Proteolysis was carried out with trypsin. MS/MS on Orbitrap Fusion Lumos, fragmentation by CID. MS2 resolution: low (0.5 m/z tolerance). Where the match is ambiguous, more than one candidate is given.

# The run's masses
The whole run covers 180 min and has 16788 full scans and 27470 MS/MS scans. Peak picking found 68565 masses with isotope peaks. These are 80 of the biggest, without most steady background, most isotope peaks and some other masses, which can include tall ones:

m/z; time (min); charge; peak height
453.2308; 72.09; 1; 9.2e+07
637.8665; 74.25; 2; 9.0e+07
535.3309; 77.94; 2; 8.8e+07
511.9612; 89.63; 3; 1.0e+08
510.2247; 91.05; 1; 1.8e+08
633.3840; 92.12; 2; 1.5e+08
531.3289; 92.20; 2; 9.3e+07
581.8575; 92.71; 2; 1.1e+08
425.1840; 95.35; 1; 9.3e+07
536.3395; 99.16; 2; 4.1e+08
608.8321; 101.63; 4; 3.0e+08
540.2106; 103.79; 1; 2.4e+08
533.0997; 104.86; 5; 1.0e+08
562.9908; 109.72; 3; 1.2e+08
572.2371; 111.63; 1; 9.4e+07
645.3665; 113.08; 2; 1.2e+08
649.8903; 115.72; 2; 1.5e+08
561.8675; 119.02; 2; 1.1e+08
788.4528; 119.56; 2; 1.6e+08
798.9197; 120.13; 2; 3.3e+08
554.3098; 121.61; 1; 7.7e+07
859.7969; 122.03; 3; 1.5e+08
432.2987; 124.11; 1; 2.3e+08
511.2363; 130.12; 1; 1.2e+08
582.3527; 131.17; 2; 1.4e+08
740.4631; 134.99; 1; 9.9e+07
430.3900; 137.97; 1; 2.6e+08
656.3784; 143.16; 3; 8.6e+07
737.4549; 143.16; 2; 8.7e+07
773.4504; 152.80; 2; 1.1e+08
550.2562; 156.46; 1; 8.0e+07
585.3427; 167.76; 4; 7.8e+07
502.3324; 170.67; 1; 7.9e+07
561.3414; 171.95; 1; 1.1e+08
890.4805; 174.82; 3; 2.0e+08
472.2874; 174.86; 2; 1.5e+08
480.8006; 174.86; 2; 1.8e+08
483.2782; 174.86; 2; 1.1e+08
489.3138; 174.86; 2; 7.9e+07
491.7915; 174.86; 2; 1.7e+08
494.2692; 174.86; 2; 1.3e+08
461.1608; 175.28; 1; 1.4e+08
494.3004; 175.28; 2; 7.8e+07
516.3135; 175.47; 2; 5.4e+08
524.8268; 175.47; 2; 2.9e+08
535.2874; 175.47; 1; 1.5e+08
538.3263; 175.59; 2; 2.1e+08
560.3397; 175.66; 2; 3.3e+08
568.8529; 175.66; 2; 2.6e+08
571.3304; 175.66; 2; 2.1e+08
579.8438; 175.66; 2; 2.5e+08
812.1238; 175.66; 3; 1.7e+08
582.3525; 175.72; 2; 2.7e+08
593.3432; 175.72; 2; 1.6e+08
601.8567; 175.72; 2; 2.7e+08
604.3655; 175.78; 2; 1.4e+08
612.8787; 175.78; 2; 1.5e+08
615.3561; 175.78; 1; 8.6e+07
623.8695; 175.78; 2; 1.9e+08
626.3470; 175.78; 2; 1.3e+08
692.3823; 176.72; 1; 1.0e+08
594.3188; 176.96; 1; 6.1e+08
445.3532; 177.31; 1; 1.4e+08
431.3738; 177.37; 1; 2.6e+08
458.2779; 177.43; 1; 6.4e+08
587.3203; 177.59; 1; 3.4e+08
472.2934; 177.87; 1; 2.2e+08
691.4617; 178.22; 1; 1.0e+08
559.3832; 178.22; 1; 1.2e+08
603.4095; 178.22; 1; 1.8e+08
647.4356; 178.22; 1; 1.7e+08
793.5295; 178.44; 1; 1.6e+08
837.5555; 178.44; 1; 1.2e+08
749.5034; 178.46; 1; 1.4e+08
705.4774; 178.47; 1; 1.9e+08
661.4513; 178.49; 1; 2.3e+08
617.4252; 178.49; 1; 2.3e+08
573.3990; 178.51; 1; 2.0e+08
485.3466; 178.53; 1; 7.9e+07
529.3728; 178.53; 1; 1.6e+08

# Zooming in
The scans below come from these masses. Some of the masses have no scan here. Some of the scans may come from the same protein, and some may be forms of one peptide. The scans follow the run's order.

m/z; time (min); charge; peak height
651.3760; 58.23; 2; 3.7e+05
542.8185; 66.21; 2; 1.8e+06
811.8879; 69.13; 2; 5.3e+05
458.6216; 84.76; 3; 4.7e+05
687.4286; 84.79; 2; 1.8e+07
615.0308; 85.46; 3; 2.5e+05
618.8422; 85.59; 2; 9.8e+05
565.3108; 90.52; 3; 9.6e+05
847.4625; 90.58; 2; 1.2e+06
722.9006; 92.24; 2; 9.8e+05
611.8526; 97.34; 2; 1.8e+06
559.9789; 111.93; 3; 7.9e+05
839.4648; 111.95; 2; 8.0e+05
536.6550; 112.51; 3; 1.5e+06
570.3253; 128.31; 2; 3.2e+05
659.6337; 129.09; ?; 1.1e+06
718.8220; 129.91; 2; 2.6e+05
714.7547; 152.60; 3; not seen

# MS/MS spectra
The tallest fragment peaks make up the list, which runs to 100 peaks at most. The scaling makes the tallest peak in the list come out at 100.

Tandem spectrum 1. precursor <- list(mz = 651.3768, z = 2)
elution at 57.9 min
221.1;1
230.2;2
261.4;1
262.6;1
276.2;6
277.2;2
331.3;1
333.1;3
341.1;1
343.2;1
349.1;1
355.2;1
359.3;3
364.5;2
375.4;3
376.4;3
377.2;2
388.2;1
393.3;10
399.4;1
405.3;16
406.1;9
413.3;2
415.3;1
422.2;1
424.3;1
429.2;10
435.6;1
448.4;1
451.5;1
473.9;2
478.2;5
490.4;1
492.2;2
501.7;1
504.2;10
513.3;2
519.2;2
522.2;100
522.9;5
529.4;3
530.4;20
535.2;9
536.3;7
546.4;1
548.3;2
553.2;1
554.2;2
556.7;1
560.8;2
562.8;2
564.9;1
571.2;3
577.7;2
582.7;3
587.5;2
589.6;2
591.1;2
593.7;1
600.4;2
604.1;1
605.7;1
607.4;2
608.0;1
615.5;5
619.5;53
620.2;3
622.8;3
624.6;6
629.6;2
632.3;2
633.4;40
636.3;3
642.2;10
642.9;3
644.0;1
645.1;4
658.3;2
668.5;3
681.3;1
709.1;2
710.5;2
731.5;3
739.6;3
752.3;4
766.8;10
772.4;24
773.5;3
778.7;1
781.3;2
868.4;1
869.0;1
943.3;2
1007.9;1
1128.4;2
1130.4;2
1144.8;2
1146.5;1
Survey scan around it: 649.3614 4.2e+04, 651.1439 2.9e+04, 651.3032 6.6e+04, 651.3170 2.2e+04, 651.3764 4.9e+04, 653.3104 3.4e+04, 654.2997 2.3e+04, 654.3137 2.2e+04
Potential peptides:
1. (tmt)-EGLQDGPK(tmt) (0.90)
Peak labels: y3 (530.4), b3 (529.4), b5 (772.4), parent-H2O++ (642.2)

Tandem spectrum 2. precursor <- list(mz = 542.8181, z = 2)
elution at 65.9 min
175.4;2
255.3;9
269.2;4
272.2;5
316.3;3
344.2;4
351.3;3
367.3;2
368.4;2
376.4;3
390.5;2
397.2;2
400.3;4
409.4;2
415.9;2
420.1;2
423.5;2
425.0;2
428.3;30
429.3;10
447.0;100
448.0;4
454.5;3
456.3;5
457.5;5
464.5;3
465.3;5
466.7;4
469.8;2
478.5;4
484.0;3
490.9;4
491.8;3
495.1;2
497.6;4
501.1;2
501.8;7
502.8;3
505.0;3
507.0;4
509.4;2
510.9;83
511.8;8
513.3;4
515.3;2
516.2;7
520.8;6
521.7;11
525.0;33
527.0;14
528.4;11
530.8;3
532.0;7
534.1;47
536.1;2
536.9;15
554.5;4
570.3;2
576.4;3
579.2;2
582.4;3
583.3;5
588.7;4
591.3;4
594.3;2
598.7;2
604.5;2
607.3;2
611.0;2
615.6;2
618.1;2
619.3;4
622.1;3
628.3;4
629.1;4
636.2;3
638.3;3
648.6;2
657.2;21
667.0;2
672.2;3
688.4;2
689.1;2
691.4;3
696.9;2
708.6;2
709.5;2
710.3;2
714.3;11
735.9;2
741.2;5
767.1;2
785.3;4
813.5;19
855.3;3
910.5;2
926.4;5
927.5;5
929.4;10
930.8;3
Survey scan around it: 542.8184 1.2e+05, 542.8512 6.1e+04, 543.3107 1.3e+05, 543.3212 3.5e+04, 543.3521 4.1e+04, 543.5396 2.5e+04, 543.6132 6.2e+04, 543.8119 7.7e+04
Potential peptides:
1. (tmt)-NLAEGVPR (0.98)
Peak labels: y2 (272.2), y4 (428.3), y6 (628.3), b1 (344.2), b3 (528.4), b4 (657.2), b5 (714.3), b6 (813.5), b7 (910.5), y2-NH3 (255.3), a1 (316.3), parent-H2O++ (534.1)

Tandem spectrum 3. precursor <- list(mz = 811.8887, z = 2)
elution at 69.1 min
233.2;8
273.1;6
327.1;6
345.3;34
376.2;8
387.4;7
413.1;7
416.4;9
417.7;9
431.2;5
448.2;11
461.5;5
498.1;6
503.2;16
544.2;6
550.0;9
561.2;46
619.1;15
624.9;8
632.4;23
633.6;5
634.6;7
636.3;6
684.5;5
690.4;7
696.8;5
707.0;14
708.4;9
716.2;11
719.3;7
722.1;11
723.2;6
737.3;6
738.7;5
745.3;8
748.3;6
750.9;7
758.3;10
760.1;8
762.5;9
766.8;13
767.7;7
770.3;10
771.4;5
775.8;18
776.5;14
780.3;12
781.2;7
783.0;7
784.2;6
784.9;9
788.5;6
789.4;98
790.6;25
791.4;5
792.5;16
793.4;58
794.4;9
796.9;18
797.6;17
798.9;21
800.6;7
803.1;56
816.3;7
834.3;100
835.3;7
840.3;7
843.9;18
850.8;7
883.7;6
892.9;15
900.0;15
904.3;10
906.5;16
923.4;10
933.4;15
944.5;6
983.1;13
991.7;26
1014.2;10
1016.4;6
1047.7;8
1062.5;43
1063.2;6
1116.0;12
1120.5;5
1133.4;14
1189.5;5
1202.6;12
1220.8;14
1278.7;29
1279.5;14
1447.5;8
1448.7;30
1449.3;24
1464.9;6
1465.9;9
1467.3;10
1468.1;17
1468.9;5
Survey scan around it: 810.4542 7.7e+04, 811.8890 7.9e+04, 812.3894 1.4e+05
Potential peptides:
1. (tmt)-DASESDVEGSLER (0.99)
Peak labels: y5 (561.2), y6 (690.4), y7 (789.4), y8 (904.3), y10 (1120.5), y12 (1278.7), b1 (345.3), b2 (416.4), b3 (503.2), b4 (632.4), b5 (719.3), b6 (834.3), b7 (933.4), b8 (1062.5), b12 (1448.7), y5-NH3 (544.2), b6-H2O (816.3), parent-H2O++ (803.1), y7 M+1 (790.6), b6 M+1 (835.3)

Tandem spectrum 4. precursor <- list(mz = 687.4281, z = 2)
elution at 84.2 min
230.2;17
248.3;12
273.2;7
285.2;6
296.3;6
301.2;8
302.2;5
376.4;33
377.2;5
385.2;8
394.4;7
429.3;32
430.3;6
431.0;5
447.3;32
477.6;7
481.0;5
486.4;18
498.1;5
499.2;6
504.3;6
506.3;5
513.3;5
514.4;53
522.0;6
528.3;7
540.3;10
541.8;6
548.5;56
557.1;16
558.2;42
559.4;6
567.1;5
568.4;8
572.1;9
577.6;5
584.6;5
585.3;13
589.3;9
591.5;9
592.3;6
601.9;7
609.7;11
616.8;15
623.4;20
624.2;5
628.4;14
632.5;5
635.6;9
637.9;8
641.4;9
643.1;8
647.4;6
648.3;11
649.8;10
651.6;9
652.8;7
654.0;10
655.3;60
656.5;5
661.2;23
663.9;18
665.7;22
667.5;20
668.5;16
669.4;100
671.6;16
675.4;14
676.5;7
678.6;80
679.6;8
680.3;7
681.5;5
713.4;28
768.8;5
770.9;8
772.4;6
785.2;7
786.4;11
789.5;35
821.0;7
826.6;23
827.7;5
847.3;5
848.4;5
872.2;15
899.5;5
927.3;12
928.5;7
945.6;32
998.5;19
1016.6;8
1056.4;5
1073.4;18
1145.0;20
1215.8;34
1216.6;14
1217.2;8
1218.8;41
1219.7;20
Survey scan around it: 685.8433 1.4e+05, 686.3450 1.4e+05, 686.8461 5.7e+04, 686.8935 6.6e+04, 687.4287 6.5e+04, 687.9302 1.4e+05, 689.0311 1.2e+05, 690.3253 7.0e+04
Potential peptides:
1. (tmt)-AQGVQLTAK(tmt) (0.99)
Peak labels: y1 (376.4), y2 (447.3), y3 (548.5), y4 (661.2), y5 (789.5), y7 (945.6), y8 (1073.4), b1 (301.2), b2 (429.3), b3 (486.4), b4 (585.3), b5 (713.4), b6 (826.6), b8 (998.5), y5-NH3 (772.4), y7-NH3 (928.5), b4-NH3 (568.4), a1 (273.2), parent-H2O++ (678.6), y1 M+1 (377.2), b6 M+1 (827.7)

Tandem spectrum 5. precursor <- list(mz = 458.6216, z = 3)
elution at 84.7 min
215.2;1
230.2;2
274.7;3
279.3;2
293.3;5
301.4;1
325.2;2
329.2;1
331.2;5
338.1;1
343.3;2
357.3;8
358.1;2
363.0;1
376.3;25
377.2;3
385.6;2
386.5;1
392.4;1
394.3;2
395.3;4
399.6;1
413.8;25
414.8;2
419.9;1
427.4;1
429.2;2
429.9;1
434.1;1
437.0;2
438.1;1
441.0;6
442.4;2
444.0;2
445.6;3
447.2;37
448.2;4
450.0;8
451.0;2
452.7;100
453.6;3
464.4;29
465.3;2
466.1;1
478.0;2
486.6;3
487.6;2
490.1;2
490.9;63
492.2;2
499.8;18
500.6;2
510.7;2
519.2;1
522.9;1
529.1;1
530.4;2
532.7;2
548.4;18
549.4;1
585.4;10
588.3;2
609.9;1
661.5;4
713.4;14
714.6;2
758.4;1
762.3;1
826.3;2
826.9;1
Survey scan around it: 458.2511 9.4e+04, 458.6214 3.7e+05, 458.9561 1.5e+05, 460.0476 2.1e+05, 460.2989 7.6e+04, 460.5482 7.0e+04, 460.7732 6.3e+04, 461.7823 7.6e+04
Same neutral mass as scan 4, at another charge and at about the same time. Recurring here: that scan's b4, b5, y1, y2, y3 and y4.
Potential peptides:
1. (tmt)-AQGVQLTAK(tmt) (0.99)
Peak labels: y1 (376.3), y2 (447.2), y3 (548.4), y3++ (274.7), y4 (661.5), y4++ (331.2), y5++ (395.3), b4 (585.4), b4++ (293.3), b5 (713.4), b5++ (357.3), b6++ (413.8), b8++ (499.8), b8-H2O++ (490.9), b7++ or y7-H2O++ (464.4), parent-H2O+++ (452.7), y1 M+1 (377.2), y2 M+1 (448.2), y3 M+1 (549.4), b5 M+1 (714.6)

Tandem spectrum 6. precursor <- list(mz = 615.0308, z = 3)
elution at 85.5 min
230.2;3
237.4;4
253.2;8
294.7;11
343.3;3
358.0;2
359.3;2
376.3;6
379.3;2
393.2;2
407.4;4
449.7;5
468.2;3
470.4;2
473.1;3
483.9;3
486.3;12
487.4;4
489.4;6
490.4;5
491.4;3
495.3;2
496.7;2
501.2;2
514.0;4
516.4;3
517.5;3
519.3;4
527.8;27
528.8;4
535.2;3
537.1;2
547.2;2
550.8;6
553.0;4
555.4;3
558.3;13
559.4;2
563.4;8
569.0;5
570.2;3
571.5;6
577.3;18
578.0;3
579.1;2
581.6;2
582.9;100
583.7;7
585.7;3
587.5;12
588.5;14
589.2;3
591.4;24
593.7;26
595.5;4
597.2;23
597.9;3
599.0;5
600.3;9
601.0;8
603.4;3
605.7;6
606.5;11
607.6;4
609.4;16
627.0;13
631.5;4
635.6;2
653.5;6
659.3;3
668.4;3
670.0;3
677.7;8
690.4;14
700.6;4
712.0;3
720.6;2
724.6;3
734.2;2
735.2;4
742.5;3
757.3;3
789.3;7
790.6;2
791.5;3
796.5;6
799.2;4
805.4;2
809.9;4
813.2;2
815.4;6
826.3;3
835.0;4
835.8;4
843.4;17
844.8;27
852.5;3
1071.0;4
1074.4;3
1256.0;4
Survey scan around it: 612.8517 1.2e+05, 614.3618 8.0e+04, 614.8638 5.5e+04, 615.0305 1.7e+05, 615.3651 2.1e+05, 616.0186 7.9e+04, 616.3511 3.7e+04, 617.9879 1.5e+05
Potential peptides:
1. (tmt)-SRDPQLQVVTNK(tmt) (0.99)
Peak labels: y1 (376.3), y3 (591.4), y4 (690.4), b3 (588.5), b3++ (294.7), b7++ (527.8), b8++ (577.3), b9++ (627.0), parent-H2O+++ (609.4)

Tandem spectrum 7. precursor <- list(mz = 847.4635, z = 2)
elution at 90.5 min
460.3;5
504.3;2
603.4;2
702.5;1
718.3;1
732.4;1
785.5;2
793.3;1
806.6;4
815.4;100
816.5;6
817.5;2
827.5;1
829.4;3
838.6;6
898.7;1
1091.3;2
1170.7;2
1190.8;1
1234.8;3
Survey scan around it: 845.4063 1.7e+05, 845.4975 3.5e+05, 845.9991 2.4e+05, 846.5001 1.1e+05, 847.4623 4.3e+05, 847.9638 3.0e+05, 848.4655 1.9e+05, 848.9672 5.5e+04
Potential peptides:
1. (tmt)-DDGNTIM(ox)VVQK(tmt) (0.90)
Peak labels: y2 (504.3), y4 (702.5), y9 (1234.8), b2 (460.3), b5 (732.4), b6-H2O (827.5), parent-H2O++ (838.6)

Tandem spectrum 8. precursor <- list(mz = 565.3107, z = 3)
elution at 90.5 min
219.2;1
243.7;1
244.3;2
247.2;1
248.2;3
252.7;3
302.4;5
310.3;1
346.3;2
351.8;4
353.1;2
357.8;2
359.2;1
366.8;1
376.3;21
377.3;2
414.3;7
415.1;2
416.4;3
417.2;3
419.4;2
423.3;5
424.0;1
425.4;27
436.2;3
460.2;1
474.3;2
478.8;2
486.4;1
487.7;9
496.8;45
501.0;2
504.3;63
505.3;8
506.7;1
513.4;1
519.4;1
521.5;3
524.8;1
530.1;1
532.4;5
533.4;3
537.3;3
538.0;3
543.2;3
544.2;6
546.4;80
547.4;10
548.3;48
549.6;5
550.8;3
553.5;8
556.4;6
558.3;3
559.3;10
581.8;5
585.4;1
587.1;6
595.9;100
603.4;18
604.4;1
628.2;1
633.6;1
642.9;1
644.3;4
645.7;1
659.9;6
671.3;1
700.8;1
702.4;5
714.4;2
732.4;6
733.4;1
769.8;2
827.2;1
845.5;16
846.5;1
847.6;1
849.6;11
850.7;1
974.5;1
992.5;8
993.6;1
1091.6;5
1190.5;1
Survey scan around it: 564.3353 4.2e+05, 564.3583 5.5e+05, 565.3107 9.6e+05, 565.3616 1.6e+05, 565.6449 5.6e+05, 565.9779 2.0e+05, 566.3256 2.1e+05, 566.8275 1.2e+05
The same neutral mass as scan 7, in a different charge state and at about the same time. Recurring here: scan 7's b5, y2 and y4.
Potential peptides:
1. (tmt)-DDGNTIM(ox)VVQK(tmt) (0.99)
Peak labels: y1 (376.3), y2 (504.3), y2++ (252.7), y3++ (302.4), y4 (702.4), y4++ (351.8), y5 (849.6), y5++ (425.4), y7++ (532.4), b5 (732.4), b6 (845.5), b6++ (423.3), b7 (992.5), b7++ (496.8), b8 (1091.6), b8++ (546.4), b9++ (595.9), b10++ (659.9), b5-H2O (714.4), b6-H2O++ (414.3), b7-H2O++ (487.7), b8-H2O++ (537.3), y3 or a4 (603.4), parent-H2O+++ (559.3), y1 M+1 (377.3), y2 M+1 (505.3), b5 M+1 (733.4), b6 M+1 (846.5), y5 M+1 (850.7), b7 M+1 (993.6)

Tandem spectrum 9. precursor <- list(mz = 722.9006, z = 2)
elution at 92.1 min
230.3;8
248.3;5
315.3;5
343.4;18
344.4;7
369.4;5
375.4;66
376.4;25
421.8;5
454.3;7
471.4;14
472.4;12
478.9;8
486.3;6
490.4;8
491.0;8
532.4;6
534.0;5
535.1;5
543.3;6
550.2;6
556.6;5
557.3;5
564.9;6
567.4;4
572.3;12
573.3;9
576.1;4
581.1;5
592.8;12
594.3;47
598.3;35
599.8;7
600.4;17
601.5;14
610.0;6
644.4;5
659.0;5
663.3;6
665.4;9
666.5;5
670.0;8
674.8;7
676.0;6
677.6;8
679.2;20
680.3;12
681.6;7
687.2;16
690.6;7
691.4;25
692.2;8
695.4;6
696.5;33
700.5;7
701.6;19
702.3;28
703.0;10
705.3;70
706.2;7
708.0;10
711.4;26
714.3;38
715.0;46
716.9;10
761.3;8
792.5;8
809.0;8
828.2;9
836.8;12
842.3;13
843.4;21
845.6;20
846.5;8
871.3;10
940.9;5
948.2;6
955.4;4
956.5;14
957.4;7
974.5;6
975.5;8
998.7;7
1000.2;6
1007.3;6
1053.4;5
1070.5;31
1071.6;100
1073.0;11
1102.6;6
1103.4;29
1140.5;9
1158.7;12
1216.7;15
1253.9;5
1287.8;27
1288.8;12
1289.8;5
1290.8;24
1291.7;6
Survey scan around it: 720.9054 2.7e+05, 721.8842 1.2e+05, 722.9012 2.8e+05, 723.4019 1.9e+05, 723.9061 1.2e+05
Potential peptides:
1. (tmt)-LQEQNIDSLR (0.99)
Peak labels: y3 (375.4), y4 (490.4), y7 (845.6), y8 (974.5), y9 (1102.6), b1 (343.4), b2 (471.4), b3 (600.4), b7 (1070.5), y8-H2O (956.5), b2-NH3 (454.3), b4-NH3 (711.4), a1 (315.3), a3 (572.3), parent-H2O++ (714.3), y7 M+1 (846.5), y8-H2O M+1 (957.4)

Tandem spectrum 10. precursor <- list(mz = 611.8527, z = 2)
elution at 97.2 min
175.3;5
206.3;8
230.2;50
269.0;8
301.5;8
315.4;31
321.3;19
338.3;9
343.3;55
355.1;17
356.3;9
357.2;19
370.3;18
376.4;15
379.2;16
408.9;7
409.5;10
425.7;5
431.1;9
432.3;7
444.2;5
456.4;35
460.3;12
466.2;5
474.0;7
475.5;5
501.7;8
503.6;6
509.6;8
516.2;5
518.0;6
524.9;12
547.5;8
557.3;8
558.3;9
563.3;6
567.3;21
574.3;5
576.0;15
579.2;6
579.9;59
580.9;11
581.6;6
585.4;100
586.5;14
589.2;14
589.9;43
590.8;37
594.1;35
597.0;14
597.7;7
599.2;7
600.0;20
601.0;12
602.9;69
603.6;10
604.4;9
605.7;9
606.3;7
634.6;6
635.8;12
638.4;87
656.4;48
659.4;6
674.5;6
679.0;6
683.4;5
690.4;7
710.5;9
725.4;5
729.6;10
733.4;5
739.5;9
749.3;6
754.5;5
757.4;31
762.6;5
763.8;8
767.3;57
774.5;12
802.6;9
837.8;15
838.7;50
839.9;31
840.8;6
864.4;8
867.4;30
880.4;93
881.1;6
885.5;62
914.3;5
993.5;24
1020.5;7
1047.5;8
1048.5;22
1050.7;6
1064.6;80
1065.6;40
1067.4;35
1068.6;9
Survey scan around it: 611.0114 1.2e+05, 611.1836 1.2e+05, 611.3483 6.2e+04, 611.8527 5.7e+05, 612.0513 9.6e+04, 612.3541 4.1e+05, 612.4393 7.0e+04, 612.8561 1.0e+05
Potential peptides:
1. (tmt)-LLEATQYR (0.99)
Peak labels: y3 (466.2), y4 (567.3), y5 (638.4), y6 (767.3), y7 (880.4), b1 (343.3), b2 (456.4), b3 (585.4), b4 (656.4), b5 (757.4), b6 (885.5), b7 (1048.5), y6-H2O (749.3), a1 (315.4), a3 (557.3), parent-H2O++ (602.9), b3 M+1 (586.5)

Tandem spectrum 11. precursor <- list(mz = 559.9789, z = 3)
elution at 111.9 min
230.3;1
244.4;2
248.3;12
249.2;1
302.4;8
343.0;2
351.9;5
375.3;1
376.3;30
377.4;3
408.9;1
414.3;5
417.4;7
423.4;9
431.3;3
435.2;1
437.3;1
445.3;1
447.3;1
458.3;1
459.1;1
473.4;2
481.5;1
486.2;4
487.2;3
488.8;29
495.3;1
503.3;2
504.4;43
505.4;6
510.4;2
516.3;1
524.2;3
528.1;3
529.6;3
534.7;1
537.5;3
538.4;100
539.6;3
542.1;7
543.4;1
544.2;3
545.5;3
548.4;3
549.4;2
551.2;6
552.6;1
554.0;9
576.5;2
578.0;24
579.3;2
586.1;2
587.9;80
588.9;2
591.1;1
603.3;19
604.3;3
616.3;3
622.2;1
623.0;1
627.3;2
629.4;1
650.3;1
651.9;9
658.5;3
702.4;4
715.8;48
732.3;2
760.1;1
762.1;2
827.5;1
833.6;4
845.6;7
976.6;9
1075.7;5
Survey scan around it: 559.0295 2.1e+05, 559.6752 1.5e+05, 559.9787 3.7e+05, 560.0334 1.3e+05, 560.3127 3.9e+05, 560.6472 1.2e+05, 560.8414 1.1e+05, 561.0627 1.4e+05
Relative to scan 8, this peptide measures about 16.00 Da lighter. The peaks in common include that scan's b6, b6++, y1, y2, y3++, y4 and y4++. Moved by the same mass, divided by the ion's charge: scan 8's b7 to 976.6, b7++ to 488.8, b8 to 1075.7, b8++ to 538.4, b9++ to 587.9.
Potential peptides:
1. (tmt)-DDGNTIMVVQK(tmt) (0.99)
Peak labels: y1 (376.3), y2 (504.4), y3++ (302.4), y4 (702.4), y4++ (351.9), y5 (833.6), y5++ (417.4), b6 (845.6), b6++ (423.4), b7 (976.6), b7++ (488.8), b8 (1075.7), b8++ (538.4), b9++ (587.9), b10++ (651.9), b6-H2O++ (414.3), y3 or a4 (603.3), parent-H2O+++ (554.0), y1 M+1 (377.4), y2 M+1 (505.4)

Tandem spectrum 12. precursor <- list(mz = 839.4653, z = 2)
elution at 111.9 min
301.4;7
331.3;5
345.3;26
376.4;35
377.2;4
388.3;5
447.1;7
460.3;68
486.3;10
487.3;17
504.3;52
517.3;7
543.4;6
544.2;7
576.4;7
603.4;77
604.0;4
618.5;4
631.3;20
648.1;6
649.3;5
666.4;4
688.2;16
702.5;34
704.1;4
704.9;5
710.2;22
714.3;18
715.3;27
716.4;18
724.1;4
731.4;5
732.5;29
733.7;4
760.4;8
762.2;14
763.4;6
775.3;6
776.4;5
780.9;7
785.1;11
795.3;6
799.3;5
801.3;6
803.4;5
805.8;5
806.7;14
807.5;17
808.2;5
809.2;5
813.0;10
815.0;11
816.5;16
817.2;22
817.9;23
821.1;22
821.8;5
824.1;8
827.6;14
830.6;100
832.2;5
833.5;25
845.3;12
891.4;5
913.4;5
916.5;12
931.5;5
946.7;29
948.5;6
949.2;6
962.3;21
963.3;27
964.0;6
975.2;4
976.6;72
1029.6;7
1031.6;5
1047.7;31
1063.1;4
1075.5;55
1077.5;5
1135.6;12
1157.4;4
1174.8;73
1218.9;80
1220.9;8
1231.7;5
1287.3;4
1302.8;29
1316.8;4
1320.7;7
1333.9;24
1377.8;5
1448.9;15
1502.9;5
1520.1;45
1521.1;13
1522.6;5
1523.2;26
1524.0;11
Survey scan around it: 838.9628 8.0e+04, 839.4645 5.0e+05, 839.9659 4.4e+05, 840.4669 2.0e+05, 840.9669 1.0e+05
The same neutral mass as scan 11, at another charge and at about the same time. Recurring here: scan 11's b6, b7, b8, y1, y2, y4 and y5.
Potential peptides:
1. (tmt)-DDGNTIMVVQK(tmt) (0.99)
Peak labels: y1 (376.4), y2 (504.3), y3 (603.4), y4 (702.5), y5 (833.5), y6 (946.7), y7 (1047.7), y9 (1218.9), y10 (1333.9), b1 (345.3), b2 (460.3), b3 (517.3), b4 (631.3), b5 (732.5), b6 (845.3), b7 (976.6), b8 (1075.5), b9 (1174.8), b10 (1302.8), y2-H2O (486.3), y2-NH3 (487.3), y10-NH3 (1316.8), b5-H2O (714.3), b5-NH3 (715.3), b6-H2O (827.6), parent-H2O++ (830.6), y1 M+1 (377.2)

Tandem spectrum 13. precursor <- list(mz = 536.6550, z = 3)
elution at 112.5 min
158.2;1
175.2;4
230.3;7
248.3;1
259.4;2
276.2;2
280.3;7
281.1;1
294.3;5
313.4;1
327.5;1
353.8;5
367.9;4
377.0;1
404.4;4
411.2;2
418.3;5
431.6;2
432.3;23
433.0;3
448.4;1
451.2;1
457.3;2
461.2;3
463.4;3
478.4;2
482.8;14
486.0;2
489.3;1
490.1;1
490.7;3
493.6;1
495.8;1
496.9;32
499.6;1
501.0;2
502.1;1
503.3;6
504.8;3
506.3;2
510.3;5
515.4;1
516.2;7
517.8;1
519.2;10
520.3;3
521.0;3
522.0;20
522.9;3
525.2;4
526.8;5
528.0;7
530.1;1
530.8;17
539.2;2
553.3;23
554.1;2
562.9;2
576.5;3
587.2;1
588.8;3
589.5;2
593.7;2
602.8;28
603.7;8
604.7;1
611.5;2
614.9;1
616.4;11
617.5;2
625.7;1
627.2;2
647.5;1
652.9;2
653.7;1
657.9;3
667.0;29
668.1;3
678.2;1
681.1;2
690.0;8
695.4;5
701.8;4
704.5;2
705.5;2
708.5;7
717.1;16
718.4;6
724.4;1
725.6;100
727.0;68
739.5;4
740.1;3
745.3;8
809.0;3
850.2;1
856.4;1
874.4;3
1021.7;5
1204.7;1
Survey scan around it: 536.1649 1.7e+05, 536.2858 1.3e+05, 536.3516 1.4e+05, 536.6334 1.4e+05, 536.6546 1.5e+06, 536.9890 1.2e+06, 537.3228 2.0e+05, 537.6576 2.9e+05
Potential peptides:
1. (tmt)-K(tmt)FEELVQTR (0.99)
Peak labels: y1 (175.2), y3 (404.4), y4 (503.3), y5 (616.4), y6 (745.3), y7 (874.4), y8 (1021.7), b1++ (294.3), b2++ (367.9), b3++ (432.3), b4++ (496.9), b5++ (553.3), b6++ (602.8), b7++ (667.0), parent-H2O+++ (530.8), y5 M+1 (617.5)

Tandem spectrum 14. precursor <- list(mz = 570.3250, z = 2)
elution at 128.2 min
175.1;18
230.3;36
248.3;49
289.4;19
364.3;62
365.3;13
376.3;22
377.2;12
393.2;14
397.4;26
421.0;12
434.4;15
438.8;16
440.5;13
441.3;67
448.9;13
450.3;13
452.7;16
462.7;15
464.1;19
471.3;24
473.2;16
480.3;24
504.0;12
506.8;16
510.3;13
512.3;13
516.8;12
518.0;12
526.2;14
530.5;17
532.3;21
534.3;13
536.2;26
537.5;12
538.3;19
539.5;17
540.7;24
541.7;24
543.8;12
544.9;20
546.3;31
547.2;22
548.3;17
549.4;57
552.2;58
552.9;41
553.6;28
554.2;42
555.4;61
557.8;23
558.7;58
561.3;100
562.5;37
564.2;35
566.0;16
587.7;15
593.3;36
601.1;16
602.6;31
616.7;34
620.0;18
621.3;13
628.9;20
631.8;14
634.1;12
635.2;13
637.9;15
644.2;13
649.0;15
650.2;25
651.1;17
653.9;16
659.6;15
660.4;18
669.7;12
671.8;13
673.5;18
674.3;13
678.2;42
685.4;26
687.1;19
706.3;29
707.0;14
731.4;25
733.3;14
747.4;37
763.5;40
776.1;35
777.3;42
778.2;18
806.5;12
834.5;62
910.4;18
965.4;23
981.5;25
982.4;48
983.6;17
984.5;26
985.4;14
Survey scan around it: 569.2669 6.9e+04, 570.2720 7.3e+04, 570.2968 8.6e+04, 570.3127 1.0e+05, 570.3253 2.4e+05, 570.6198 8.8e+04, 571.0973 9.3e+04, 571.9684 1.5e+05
Potential peptides:
1. (tmt)-YSLLGAMR (0.99)
Peak labels: y1 (175.1), y3 (377.2), y6 (660.4), y7 (747.4), b1 (393.2), b2 (480.3), b3 (593.3), b5 (763.5), b6 (834.5), parent-H2O++ (561.3)

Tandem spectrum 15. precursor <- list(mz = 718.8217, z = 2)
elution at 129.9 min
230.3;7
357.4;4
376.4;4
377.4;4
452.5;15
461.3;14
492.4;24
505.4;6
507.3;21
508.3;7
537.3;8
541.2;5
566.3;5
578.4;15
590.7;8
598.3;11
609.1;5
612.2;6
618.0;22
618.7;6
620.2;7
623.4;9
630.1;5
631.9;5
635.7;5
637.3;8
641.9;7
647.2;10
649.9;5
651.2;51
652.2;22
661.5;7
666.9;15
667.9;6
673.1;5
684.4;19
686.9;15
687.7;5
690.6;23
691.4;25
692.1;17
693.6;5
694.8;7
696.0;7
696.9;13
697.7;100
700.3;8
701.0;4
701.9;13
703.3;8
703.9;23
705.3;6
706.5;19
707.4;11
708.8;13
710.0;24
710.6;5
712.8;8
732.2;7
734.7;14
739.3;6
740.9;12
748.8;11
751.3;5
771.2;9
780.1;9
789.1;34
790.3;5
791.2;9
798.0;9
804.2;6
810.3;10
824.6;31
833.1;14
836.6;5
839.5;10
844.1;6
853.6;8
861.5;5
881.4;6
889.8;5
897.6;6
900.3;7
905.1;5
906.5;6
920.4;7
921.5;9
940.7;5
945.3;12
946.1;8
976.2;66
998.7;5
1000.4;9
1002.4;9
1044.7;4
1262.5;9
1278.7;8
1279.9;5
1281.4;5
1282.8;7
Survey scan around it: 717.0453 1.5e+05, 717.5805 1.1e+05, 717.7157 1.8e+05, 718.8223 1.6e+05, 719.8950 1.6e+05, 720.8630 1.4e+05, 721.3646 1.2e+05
Potential peptides:
1. (tmt)-FDMSEYMER (0.90)
Peak labels: y4 (598.3), y7 (945.3), b2 (492.4), b3 (623.4), b5 (839.5), b6 (1002.4), b8 (1262.5), parent-H2O++ (710.0), y7 M+1 (946.1)

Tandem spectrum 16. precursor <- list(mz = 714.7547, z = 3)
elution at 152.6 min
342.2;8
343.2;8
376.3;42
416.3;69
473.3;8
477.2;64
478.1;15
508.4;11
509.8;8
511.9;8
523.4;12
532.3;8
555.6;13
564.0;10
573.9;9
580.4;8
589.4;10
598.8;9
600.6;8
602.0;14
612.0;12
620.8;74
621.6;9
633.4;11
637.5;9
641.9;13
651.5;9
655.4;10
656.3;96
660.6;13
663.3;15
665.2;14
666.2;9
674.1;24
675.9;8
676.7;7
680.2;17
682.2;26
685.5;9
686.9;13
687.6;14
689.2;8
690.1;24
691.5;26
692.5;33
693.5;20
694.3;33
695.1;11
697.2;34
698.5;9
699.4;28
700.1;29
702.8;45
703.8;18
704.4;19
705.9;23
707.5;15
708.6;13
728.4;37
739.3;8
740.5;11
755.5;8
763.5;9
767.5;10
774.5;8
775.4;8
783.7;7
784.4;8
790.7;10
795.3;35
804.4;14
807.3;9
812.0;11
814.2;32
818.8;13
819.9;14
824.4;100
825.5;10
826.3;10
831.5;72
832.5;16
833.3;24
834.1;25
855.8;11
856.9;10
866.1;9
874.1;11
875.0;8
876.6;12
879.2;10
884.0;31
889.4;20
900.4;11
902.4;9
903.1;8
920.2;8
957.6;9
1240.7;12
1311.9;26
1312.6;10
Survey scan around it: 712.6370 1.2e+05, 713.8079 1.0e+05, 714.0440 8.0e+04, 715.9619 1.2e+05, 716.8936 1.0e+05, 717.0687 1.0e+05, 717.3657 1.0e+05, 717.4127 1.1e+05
Potential peptides:
1. (tmt)-IQIAEQSQLAPASVTK(tmt) (0.99)
Peak labels: y1 (376.3), y2 (477.2), y4 (663.3), y6 (831.5), y6++ (416.3), y7 (902.4), y8++ (508.4), y11++ (680.2), b1 (343.2), b4 (655.4), b5 (784.4), b9 (1240.7), b9++ (620.8), b10 (1311.9), b10++ (656.3), b12++ (740.5), b15++ (884.0), b5-NH3 (767.5), b14-H2O++ (824.4), y2 M+1 (478.1), y6 M+1 (832.5)

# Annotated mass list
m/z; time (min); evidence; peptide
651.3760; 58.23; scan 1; (tmt)-EGLQDGPK(tmt)
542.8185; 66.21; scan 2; (tmt)-NLAEGVPR
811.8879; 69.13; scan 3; (tmt)-DASESDVEGSLER
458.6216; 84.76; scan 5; (tmt)-AQGVQLTAK(tmt)
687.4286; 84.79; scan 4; (tmt)-AQGVQLTAK(tmt)
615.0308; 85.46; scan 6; (tmt)-SRDPQLQVVTNK(tmt)
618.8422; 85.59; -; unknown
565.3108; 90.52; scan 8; (tmt)-DDGNTIM(ox)VVQK(tmt)
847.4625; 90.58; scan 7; (tmt)-DDGNTIM(ox)VVQK(tmt)
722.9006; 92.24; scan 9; (tmt)-LQEQNIDSLR
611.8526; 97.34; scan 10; (tmt)-LLEATQYR
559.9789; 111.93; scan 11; (tmt)-DDGNTIMVVQK(tmt)
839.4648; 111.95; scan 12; (tmt)-DDGNTIMVVQK(tmt)
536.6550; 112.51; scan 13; (tmt)-K(tmt)FEELVQTR
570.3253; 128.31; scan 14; (tmt)-YSLLGAMR
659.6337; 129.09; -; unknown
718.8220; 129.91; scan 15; (tmt)-FDMSEYMER
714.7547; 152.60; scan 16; (tmt)-IQIAEQSQLAPASVTK(tmt)